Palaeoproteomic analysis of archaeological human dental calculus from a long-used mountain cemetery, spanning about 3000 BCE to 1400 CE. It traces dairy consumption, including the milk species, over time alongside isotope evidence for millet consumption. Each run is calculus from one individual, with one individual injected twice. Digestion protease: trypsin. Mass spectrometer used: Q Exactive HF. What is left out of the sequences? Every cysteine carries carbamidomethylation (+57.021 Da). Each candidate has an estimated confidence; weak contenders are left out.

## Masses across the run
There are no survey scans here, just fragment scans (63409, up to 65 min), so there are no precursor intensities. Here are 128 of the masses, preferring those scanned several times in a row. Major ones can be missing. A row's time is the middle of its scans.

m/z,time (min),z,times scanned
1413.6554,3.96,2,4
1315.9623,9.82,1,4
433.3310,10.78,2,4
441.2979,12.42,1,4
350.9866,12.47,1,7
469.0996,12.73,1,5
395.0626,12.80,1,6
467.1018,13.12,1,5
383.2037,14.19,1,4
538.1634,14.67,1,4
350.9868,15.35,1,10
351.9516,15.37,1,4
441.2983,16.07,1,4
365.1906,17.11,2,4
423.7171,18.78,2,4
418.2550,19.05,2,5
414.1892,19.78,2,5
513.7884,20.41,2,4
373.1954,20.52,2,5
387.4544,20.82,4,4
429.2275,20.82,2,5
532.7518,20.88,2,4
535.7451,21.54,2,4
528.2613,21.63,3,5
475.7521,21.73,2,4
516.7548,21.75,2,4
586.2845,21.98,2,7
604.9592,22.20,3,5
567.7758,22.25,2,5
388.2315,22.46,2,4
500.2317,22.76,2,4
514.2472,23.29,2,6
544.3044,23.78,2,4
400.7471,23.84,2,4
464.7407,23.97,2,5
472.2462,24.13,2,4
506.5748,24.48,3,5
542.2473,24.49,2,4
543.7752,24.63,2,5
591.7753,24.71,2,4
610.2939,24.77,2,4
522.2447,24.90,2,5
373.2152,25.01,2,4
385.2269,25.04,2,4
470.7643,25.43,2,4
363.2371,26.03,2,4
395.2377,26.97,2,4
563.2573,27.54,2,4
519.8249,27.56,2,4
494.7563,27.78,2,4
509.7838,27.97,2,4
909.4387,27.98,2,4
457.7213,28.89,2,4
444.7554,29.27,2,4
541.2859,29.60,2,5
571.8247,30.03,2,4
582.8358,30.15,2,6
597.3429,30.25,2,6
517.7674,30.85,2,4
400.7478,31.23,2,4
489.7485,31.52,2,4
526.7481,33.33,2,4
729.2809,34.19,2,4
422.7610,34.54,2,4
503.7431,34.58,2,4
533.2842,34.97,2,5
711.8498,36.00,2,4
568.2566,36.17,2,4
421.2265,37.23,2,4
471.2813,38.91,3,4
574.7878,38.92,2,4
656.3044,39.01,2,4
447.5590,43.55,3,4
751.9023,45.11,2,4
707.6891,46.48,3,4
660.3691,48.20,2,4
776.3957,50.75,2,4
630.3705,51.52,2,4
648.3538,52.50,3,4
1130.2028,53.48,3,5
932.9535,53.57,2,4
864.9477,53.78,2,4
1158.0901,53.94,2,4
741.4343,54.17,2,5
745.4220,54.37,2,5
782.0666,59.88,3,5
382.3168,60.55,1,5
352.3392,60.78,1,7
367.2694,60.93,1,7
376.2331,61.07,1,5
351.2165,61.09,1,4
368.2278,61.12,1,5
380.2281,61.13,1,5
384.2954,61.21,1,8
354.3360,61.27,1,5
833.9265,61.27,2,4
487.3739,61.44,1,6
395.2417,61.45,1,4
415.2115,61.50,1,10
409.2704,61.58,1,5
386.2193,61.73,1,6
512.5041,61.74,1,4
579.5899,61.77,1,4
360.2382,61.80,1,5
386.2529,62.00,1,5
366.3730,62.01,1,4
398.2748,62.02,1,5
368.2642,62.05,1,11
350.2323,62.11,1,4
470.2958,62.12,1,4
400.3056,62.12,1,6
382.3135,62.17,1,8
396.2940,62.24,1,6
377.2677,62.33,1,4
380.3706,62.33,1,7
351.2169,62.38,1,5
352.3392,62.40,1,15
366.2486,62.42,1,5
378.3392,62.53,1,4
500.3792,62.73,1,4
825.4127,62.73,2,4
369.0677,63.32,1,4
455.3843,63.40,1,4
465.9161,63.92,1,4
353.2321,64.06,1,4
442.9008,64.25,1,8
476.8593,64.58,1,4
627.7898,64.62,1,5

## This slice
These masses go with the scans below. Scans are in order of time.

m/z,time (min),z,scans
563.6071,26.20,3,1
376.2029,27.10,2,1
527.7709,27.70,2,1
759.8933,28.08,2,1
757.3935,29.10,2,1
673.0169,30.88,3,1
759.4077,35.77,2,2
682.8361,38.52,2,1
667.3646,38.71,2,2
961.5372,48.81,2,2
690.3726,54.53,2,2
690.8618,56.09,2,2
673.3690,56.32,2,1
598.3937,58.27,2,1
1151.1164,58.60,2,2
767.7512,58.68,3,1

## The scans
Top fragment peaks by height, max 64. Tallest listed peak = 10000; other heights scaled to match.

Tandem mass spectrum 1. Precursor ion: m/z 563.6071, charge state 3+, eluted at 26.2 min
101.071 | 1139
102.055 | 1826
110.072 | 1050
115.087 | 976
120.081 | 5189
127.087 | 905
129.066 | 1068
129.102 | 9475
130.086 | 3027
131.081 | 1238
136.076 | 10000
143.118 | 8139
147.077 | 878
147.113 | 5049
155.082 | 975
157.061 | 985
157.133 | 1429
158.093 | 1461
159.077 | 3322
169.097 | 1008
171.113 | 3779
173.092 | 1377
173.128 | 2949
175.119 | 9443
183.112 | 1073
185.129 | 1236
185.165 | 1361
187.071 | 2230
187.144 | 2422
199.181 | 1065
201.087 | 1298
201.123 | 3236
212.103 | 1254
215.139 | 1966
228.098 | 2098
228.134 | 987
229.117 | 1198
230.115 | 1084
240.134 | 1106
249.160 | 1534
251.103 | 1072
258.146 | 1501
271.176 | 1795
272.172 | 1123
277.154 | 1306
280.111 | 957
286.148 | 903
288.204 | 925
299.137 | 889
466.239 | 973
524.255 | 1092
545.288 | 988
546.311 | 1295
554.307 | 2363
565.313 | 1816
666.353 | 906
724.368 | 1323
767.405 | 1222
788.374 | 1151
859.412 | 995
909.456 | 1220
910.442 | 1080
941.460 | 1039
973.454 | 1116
What each peak is: 102.055 = imm(E); 110.072 = imm(H); 143.118 = a2; 158.093 = y1-NH3; 171.113 = b2; 175.119 = y1; 212.103 = internal SAA-H2O; 230.115 = internal SAA; 240.134 = b3-H2O; 258.146 = b3; 524.255 = y4-CH4SO; 788.374 = y6; 859.412 = y7; 909.456 = y8-CH4SO; 973.454 = y8
Likeliest peptide: GLSSAASAANATVEHM(ox)R
Chance of being right: 0.90
Competing matches: -

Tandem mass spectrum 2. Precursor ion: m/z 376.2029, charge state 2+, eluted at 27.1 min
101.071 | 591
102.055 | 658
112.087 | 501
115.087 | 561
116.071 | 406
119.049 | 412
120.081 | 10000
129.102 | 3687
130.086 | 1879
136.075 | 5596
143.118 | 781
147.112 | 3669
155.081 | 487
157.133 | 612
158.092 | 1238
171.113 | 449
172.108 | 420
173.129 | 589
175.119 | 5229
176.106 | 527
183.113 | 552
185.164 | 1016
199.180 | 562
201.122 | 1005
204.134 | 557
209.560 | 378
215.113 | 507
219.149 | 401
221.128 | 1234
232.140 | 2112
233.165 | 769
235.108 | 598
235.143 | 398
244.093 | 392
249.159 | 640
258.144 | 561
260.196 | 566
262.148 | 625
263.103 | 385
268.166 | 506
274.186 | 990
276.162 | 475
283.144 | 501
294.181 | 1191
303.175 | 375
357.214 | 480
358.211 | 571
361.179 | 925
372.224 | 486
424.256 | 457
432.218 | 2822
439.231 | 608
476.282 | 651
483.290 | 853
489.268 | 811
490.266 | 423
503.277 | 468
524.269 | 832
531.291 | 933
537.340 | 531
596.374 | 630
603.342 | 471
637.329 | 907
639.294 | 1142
What each peak is: 102.055 = imm(E); 120.081 = imm(F); 129.102 = y1-H2O; 130.086 = y1-NH3; 147.112 = y1; 204.134 = y2; 221.128 = a2; 258.144 = y3-NH3; 503.277 = y5
Likeliest peptide: TFVEAGK
Chance of being right: 0.35
Competing matches: TFN(deam)AGLK - 0.10; something else - 0.55
Different peptides fit this precursor.

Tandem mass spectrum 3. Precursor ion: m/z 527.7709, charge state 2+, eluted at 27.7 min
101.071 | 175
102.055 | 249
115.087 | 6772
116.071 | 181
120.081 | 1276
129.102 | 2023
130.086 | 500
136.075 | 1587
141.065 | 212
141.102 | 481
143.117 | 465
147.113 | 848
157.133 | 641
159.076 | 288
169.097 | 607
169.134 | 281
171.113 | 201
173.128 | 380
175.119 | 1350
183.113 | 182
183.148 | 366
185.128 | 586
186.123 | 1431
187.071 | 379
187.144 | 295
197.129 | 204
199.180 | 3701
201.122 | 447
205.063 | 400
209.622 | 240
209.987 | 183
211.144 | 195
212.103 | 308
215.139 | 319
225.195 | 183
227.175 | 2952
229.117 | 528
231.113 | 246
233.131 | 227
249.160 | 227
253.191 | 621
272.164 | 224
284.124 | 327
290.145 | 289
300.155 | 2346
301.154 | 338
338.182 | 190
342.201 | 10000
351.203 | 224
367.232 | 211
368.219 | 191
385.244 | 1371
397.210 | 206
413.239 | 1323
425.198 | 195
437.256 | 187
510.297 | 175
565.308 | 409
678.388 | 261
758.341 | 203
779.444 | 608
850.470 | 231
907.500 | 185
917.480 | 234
What each peak is: 101.071 = imm(Q); 136.075 = imm(Y); 141.065 = b2-CH4SO; 175.119 = y1; 205.063 = b2; 212.103 = b3-CH4SO; 338.182 = y2; 437.256 = y3; 565.308 = y4; 678.388 = y5; 779.444 = y6; 850.470 = y7; 907.500 = y8
Likeliest peptide: M(ox)GATIQVYR
Chance of being right: 0.90
Competing matches: -

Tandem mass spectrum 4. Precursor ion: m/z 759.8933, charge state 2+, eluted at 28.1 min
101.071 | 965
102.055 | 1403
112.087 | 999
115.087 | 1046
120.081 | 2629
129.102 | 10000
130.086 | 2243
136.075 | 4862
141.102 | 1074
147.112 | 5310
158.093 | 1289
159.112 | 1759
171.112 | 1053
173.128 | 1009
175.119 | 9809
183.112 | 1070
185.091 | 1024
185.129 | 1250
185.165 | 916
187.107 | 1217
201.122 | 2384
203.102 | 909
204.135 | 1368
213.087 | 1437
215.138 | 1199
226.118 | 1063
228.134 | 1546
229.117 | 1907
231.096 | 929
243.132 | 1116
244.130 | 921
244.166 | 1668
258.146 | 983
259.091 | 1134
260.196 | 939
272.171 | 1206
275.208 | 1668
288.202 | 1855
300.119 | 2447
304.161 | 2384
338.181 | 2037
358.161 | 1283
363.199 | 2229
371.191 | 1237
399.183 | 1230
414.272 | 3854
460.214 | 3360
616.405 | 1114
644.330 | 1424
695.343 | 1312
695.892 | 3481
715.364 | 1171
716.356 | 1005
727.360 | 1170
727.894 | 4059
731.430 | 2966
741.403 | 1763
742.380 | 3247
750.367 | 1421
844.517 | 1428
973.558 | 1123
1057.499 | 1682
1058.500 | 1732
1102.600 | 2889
What each peak is: 102.055 = a1; 129.102 = y1-H2O; 130.086 = y1-NH3; 147.112 = y1; 203.102 = a2; 213.087 = b2-H2O; 231.096 = b2; 275.208 = y2; 300.119 = b3-H2O; 358.161 = internal VEE; 399.183 = b4-H2O; 616.405 = y5; 731.430 = y6; 844.517 = y7; 973.558 = y8; 1102.600 = y9
Likeliest peptide: ETSVEEIN(deam)EIVKK
Chance of being right: 0.99
Competing matches: -

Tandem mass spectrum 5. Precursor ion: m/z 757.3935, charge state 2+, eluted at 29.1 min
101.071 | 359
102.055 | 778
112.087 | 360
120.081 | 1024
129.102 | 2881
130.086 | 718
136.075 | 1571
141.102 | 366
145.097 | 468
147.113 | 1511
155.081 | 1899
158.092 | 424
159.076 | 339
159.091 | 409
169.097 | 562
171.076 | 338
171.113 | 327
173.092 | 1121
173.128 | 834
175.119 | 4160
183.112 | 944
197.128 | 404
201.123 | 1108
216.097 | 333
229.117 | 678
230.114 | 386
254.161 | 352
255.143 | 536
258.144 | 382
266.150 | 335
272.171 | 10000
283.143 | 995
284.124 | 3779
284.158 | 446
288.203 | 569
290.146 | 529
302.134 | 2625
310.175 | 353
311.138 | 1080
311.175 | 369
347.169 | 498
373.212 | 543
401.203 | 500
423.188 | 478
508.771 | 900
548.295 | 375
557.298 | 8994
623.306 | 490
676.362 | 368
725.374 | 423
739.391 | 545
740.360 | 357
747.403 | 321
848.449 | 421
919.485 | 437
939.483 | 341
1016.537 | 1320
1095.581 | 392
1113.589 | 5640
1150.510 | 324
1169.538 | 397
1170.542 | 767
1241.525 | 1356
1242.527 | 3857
What each peak is: 102.055 = imm(E); 112.087 = imm(R-NH3); 141.102 = internal PA-CO; 145.097 = a2; 155.081 = b2-H2O; 158.092 = y1-NH3; 159.076 = internal AS; 169.097 = internal PA; 173.092 = b2; 173.128 = internal VT-CO; 175.119 = y1; 183.112 = internal VT-H2O; 197.128 = internal VP; 201.123 = internal VT; 229.117 = internal EV; 258.144 = internal ASV; 266.150 = internal PPA; 284.124 = b3-H2O; 290.146 = y2; 302.134 = b3; 401.203 = b4; 508.771 = y10²⁺; 548.295 = y11-H2O²⁺; 557.298 = y11²⁺; 676.362 = y6; 747.403 = y7; 848.449 = y8; 919.485 = y9; 1016.537 = y10; 1095.581 = y11-H2O; 1113.589 = y11
Likeliest peptide: ATEVPPATASVVTDR
Chance of being right: 0.99
Competing matches: -

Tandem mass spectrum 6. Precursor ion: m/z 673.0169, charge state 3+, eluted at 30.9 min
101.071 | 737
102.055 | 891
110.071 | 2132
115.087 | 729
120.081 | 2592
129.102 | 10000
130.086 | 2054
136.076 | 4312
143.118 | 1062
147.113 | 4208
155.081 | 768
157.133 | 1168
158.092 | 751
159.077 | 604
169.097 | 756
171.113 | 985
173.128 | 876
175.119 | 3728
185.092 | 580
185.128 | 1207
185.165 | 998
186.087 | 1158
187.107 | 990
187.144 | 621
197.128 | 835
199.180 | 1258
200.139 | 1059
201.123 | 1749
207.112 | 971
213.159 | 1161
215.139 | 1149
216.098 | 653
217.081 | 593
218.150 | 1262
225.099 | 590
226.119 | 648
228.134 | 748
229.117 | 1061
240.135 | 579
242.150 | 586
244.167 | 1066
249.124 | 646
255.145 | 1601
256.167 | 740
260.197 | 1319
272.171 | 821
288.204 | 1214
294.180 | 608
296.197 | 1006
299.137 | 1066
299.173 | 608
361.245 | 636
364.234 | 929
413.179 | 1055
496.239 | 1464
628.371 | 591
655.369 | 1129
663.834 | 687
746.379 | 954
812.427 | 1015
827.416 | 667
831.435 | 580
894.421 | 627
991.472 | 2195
What each peak is: 101.071 = imm(Q); 102.055 = imm(E); 110.071 = imm(H); 120.081 = imm(F); 129.102 = y1-H2O; 130.086 = y1-NH3; 147.113 = y1; 199.180 = a2; 200.139 = y2-H2O; 201.123 = y2-NH3; 218.150 = y2; 364.234 = b3; 496.239 = y9²⁺; 827.416 = y15²⁺; 894.421 = y8; 991.472 = y9
Likeliest peptide: ILHSQFTAKPGFEDEVAK
Chance of being right: 0.90
Competing matches: -

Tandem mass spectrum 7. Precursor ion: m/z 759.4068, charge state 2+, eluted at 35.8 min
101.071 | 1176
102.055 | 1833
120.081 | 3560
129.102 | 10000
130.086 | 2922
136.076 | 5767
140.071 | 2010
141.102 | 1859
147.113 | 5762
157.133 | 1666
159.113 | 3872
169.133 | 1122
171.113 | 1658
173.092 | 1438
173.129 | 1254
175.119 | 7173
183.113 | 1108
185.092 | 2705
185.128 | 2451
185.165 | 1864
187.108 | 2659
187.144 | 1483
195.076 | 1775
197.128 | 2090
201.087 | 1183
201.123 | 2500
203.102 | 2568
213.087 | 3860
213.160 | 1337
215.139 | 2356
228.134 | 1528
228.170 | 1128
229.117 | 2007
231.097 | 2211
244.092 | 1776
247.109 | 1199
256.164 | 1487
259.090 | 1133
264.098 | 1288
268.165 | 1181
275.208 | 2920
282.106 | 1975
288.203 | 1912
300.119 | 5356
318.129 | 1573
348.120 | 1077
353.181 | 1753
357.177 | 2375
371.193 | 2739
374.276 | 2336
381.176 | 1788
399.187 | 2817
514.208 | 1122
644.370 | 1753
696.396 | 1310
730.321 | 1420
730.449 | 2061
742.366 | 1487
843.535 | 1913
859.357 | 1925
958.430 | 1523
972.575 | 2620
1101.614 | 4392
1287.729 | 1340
Compared with scan 4, this peptide measures about 0.97 Da lighter. Recurring here: scan 4's b2, y1 and y2. Shifted by that mass: scan 4's y6 to 730.449, y7 to 843.535, y8 to 972.575, y9 to 1101.614.
What each peak is: 102.055 = a1; 129.102 = y1-H2O; 130.086 = y1-NH3; 147.113 = y1; 203.102 = a2; 213.087 = b2-H2O; 231.097 = b2; 275.208 = y2; 300.119 = b3-H2O; 318.129 = b3; 357.177 = internal EIN; 374.276 = y3; 399.187 = b4-H2O; 644.370 = y11²⁺; 730.449 = y6; 843.535 = y7; 972.575 = y8; 1101.614 = y9; 1287.729 = y11
Likeliest peptide: ETSVEEINEIVKK
Chance of being right: 0.99
Competing matches: -

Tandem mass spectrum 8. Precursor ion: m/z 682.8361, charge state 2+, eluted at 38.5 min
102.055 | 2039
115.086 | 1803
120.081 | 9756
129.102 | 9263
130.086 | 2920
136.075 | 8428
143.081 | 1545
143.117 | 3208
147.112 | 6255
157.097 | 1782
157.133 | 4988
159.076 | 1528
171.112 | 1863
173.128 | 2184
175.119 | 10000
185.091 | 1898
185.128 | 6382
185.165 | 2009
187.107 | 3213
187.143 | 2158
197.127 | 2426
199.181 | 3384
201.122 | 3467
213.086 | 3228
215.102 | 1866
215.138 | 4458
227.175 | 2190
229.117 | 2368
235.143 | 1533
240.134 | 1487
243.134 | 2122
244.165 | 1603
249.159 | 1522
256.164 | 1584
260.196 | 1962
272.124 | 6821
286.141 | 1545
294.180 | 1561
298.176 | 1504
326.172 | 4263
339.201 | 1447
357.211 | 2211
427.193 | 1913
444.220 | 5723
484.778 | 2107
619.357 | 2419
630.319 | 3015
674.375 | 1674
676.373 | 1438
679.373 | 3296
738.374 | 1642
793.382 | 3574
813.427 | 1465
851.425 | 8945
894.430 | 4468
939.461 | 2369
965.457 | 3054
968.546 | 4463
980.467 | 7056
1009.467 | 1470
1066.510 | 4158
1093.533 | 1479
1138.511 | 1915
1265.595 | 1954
What each peak is: 102.055 = imm(E); 129.102 = a2; 136.075 = imm(Y); 157.097 = b2; 175.119 = y1; 272.124 = b3; 286.141 = internal GDL; 679.373 = y5; 851.425 = y7; 980.467 = y8; 1265.595 = y11
Likeliest peptide: VGDLEGDEVLYR
Chance of being right: 0.99
Competing matches: -

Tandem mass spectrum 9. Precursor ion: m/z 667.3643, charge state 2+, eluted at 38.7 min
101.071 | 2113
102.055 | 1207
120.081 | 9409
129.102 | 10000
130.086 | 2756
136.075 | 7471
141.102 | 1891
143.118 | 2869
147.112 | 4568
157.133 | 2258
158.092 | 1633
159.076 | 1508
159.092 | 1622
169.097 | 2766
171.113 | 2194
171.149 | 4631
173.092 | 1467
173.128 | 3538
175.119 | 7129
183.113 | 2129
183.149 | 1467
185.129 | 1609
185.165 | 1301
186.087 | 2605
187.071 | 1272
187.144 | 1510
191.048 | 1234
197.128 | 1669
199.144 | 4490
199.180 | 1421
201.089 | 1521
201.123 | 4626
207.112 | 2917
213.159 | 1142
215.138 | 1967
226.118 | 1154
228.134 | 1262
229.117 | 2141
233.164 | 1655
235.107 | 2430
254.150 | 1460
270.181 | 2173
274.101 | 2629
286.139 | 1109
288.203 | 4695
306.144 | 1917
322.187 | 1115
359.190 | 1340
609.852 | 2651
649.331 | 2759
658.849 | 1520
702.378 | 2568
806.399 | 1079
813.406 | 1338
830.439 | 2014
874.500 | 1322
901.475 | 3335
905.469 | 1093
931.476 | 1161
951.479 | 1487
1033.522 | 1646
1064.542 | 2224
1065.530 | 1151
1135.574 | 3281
What each peak is: 101.071 = imm(Q); 102.055 = imm(E); 136.075 = imm(Y); 158.092 = y1-NH3; 171.149 = a2; 175.119 = y1; 199.144 = b2; 270.181 = b3; 286.139 = internal GLD; 288.203 = y2; 306.144 = internal AYA; 658.849 = prec-NH3²⁺; 702.378 = y6; 813.406 = y7-NH3; 830.439 = y7; 901.475 = y8; 1064.542 = y9; 1135.574 = y10
Likeliest peptide: VVAYAQGLDEIR
Chance of being right: 0.99
Competing matches: -

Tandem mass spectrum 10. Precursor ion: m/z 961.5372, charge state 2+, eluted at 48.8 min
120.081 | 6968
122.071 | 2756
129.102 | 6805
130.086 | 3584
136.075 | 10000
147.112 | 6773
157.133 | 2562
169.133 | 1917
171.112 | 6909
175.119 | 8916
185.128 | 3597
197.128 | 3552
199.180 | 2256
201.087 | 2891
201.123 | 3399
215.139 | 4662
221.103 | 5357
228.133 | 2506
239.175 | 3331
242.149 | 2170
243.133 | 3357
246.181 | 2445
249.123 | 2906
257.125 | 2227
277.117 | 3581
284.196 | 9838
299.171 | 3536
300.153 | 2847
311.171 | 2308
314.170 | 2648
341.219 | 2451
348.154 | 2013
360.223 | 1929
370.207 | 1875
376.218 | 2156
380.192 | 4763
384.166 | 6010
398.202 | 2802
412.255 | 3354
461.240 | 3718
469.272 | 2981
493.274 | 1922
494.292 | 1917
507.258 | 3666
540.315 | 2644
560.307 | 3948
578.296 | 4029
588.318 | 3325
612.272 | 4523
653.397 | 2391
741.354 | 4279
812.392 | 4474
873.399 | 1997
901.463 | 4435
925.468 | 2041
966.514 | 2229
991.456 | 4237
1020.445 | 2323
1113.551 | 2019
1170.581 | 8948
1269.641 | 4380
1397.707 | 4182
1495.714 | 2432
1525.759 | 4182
What each peak is: 129.102 = y1-H2O; 130.086 = y1-NH3; 136.075 = imm(Y); 147.112 = y1; 171.112 = b2; 228.133 = internal GAV; 242.149 = internal IGA; 257.125 = internal GAGA; 284.196 = b3; 299.171 = internal IGAG; 507.258 = y4; 578.296 = y5; 653.397 = b8; 741.354 = y6; 812.392 = y7; 925.468 = y8; 1113.551 = y10; 1170.581 = y11; 1269.641 = y12; 1397.707 = y14; 1525.759 = y16
Likeliest peptide: VAIIGAGAVGSTLAYACVTK
Chance of being right: 0.90
Competing matches: -

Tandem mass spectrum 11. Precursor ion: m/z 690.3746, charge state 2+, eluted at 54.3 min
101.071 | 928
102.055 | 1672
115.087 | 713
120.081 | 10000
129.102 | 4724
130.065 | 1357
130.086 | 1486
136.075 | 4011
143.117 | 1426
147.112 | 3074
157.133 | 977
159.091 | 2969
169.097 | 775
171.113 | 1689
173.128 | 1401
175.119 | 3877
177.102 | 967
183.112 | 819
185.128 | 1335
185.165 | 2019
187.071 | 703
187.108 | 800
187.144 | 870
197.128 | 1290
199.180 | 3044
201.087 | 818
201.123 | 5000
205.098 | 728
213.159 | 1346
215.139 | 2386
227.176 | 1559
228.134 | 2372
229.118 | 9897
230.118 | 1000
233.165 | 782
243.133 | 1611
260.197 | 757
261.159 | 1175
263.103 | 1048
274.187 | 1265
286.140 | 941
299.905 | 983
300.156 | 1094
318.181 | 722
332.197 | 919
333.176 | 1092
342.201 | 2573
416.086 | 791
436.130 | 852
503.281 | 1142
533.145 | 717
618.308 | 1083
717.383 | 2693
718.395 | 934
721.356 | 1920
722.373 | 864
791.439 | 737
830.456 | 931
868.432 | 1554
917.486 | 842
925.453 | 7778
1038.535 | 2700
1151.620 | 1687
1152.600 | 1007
What each peak is: 102.055 = imm(E); 120.081 = imm(F); 143.117 = internal IG-CO; 171.113 = internal IG; 175.119 = y1; 177.102 = internal GF-CO; 199.180 = internal LI-CO; 201.123 = a2; 205.098 = internal GF; 215.139 = internal Q(deam)L-CO; 227.176 = internal LI; 229.118 = b2; 243.133 = internal Q(deam)L; 274.187 = y2; 318.181 = internal IGF; 342.201 = b3; 721.356 = y6; 868.432 = y7; 925.453 = y8; 1038.535 = y9; 1151.620 = y10
Likeliest peptide: VQ(deam)LIGFGNFEVR
Chance of being right: 0.98
Competing matches: -

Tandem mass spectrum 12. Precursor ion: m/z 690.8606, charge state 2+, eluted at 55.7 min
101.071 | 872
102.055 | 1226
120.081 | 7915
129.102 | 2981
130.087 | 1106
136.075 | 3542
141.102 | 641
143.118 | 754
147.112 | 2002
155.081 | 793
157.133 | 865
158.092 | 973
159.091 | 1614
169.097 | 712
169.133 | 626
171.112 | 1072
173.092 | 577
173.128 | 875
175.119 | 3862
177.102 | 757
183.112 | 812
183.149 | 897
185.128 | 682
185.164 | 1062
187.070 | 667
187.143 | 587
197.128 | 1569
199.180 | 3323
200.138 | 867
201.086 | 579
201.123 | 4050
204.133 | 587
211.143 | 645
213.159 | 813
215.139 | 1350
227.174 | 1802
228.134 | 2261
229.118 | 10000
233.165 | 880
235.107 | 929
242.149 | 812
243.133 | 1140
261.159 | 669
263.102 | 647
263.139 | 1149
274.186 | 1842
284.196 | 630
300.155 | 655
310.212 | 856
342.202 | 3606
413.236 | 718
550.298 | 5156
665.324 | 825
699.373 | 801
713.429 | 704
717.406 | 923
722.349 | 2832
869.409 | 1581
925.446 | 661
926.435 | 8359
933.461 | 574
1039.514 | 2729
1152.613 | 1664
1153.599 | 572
Relative to scan 11, the neutral mass is about 0.97 Da heavier. Shared peaks include that scan's b2, b3, y1 and y2. Moved by the same mass: that scan's y7 to 869.409, y8 to 926.435, y9 to 1039.514, y10 to 1152.613.
What each peak is: 102.055 = imm(E); 120.081 = imm(F); 143.118 = internal IG-CO; 158.092 = y1-NH3; 171.112 = internal IG; 175.119 = y1; 199.180 = internal LI-CO; 201.123 = a2; 215.139 = internal Q(deam)L-CO; 227.174 = internal LI; 229.118 = b2; 235.107 = internal N(deam)F-CO; 243.133 = internal Q(deam)L; 263.102 = internal N(deam)F; 274.186 = y2; 284.196 = internal LIG; 342.202 = b3; 413.236 = internal Q(deam)LIG; 550.298 = y4; 665.324 = y5; 699.373 = b7-NH3; 722.349 = y6; 869.409 = y7; 926.435 = y8; 1039.514 = y9; 1152.613 = y10
Likeliest peptide: VQ(deam)LIGFGN(deam)FEVR
Chance of being right: 0.98
Competing matches: -

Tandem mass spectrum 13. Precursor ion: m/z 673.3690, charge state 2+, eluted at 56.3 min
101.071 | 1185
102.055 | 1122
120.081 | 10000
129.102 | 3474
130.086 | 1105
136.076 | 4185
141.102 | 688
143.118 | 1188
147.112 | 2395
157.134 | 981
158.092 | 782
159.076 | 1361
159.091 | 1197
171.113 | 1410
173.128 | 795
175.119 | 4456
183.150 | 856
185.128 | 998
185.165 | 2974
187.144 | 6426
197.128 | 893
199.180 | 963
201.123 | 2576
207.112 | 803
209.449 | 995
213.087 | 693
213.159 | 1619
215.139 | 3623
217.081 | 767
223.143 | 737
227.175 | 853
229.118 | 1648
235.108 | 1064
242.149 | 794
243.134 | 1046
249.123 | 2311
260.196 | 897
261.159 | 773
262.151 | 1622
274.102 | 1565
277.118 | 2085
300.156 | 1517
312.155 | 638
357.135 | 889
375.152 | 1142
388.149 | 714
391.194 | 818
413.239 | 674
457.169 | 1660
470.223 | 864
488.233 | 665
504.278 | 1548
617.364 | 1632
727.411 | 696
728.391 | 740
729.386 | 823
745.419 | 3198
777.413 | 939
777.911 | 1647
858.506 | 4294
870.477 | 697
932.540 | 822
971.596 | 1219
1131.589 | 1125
What each peak is: 101.071 = imm(Q); 102.055 = imm(E); 158.092 = y1-NH3; 159.076 = b2; 175.119 = y1; 262.151 = y2; 274.102 = b3; 357.135 = b4-H2O; 375.152 = b4; 391.194 = y3; 470.223 = b5-H2O; 488.233 = b5; 504.278 = y4; 617.364 = y5; 727.411 = y6-H2O; 728.391 = y6-NH3; 729.386 = b7; 745.419 = y6; 858.506 = y7; 971.596 = y8
Likeliest peptide: TGDTLLQILESR
Chance of being right: 0.99
Competing matches: -

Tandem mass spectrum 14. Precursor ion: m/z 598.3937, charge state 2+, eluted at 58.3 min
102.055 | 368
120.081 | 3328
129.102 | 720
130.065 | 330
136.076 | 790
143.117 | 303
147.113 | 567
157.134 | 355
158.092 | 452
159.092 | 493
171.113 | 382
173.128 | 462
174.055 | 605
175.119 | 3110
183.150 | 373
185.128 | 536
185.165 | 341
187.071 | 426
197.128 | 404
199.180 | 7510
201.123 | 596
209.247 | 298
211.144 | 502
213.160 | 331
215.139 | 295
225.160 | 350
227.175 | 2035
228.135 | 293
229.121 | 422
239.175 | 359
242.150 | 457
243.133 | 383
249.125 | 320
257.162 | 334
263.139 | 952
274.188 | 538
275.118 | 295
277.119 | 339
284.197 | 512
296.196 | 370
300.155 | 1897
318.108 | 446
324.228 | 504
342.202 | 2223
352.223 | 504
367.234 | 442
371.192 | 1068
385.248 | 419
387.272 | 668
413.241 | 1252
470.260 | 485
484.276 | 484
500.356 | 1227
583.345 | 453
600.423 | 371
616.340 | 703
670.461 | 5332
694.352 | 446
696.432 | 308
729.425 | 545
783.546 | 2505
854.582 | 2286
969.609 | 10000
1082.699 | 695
What each peak is: 143.117 = internal AV-CO; 157.134 = internal AL-CO; 158.092 = y1-NH3; 171.113 = internal AV; 175.119 = y1; 185.128 = internal AL; 185.165 = internal VL-CO; 187.071 = internal DA; 199.180 = a2; 201.123 = internal ID-CO; 213.160 = internal VL; 227.175 = b2; 229.121 = internal ID; 257.162 = y2-NH3; 274.188 = y2; 284.197 = internal LAV; 300.155 = internal IDA; 342.202 = b3; 371.192 = internal DALA; 385.248 = a4; 387.272 = y3; 413.241 = b4; 500.356 = y4; 670.461 = y6; 696.432 = b7; 783.546 = y7; 854.582 = y8; 969.609 = y9; 1082.699 = y10
Likeliest peptide: LIDALAVLLVR
Chance of being right: 0.99
Competing matches: -

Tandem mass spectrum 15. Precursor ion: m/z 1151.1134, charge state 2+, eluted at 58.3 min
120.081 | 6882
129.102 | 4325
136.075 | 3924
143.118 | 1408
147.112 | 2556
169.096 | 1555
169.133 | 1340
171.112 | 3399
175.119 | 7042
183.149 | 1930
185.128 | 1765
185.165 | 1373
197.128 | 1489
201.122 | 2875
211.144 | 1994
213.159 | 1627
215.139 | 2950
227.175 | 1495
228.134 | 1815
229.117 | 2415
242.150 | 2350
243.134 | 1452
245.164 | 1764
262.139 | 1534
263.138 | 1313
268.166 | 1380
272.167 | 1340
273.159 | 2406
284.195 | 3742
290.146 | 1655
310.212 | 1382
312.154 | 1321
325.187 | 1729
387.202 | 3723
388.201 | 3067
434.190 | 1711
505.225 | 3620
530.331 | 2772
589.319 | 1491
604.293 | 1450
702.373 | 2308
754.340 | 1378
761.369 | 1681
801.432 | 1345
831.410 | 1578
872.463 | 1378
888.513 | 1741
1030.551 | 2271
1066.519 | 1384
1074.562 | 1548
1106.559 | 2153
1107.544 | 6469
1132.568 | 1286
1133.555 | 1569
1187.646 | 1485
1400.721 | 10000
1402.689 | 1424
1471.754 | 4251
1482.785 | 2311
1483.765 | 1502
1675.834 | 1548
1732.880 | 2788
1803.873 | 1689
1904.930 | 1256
What each peak is: 120.081 = imm(F); 143.118 = a2; 171.112 = b2; 175.119 = y1; 228.134 = internal AVG; 242.150 = internal AAV; 284.195 = b3; 530.331 = y4; 702.373 = y6; 801.432 = y7; 1030.551 = y10; 1400.721 = y13; 1471.754 = y14; 1482.785 = b16-H2O; 1675.834 = y16; 1732.880 = y17; 1803.873 = y18; 1904.930 = y19
Likeliest peptide: VALLTAGGFAPCLSAAVGDLIER
Chance of being right: 0.99
Competing matches: -

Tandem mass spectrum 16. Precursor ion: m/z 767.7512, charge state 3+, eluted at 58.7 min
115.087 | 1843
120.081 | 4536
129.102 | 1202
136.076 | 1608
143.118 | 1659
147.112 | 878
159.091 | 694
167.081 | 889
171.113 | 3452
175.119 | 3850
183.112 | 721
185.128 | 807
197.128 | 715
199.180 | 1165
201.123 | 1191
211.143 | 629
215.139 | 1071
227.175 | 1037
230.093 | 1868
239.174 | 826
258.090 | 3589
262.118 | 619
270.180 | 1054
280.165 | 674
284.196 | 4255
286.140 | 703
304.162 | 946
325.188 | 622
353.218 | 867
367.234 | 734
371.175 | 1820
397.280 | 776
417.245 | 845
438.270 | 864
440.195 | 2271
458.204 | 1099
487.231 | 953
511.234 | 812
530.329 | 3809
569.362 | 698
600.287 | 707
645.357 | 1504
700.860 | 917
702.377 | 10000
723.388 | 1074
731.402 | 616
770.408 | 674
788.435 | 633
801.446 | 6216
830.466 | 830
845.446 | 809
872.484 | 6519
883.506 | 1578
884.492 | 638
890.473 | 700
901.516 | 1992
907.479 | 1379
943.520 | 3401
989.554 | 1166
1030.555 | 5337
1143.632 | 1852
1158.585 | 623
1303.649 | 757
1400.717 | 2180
The same neutral mass as scan 15, at another charge and at about the same time. Recurring here: scan 15's b2, b3, y1, y4, y6, y7, y10 and y13.
What each peak is: 120.081 = imm(F); 143.118 = a2; 171.113 = b2; 175.119 = y1; 183.112 = internal LS-H2O; 185.128 = internal AL; 197.128 = internal LT-H2O; 199.180 = internal LL-CO; 201.123 = internal LS; 215.139 = internal LT; 227.175 = internal LL; 230.093 = internal PC-CO; 258.090 = internal PC; 262.118 = internal GGF; 284.196 = b3; 286.140 = internal GDL; 304.162 = y2; 371.175 = internal PCL; 397.280 = b4; 417.245 = y3; 458.204 = internal PCLS; 530.329 = y4; 569.362 = b6; 645.357 = y5; 700.860 = y13²⁺; 702.377 = y6; 801.446 = y7; 830.466 = b9; 872.484 = y8; 883.506 = b10-H2O; 901.516 = b10; 943.520 = y9; 1030.555 = y10; 1143.632 = y11; 1158.585 = b12; 1303.649 = y12; 1400.717 = y13
Likeliest peptide: VALLTAGGFAPCLSAAVGDLIER
Chance of being right: 0.99
Competing matches: -

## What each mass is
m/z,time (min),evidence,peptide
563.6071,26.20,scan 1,GLSSAASAANATVEHM(ox)R
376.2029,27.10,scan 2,TFVEAGK (only a guess)
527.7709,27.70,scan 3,M(ox)GATIQVYR
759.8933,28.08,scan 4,ETSVEEIN(deam)EIVKK
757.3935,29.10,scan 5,ATEVPPATASVVTDR
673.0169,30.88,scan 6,ILHSQFTAKPGFEDEVAK
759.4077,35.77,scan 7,ETSVEEINEIVKK
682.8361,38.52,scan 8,VGDLEGDEVLYR
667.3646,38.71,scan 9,VVAYAQGLDEIR
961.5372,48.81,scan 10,VAIIGAGAVGSTLAYACVTK
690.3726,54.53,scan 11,VQ(deam)LIGFGNFEVR
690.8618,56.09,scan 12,VQ(deam)LIGFGN(deam)FEVR
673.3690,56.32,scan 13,TGDTLLQILESR
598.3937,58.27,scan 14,LIDALAVLLVR
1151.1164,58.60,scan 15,VALLTAGGFAPCLSAAVGDLIER
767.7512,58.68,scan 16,VALLTAGGFAPCLSAAVGDLIER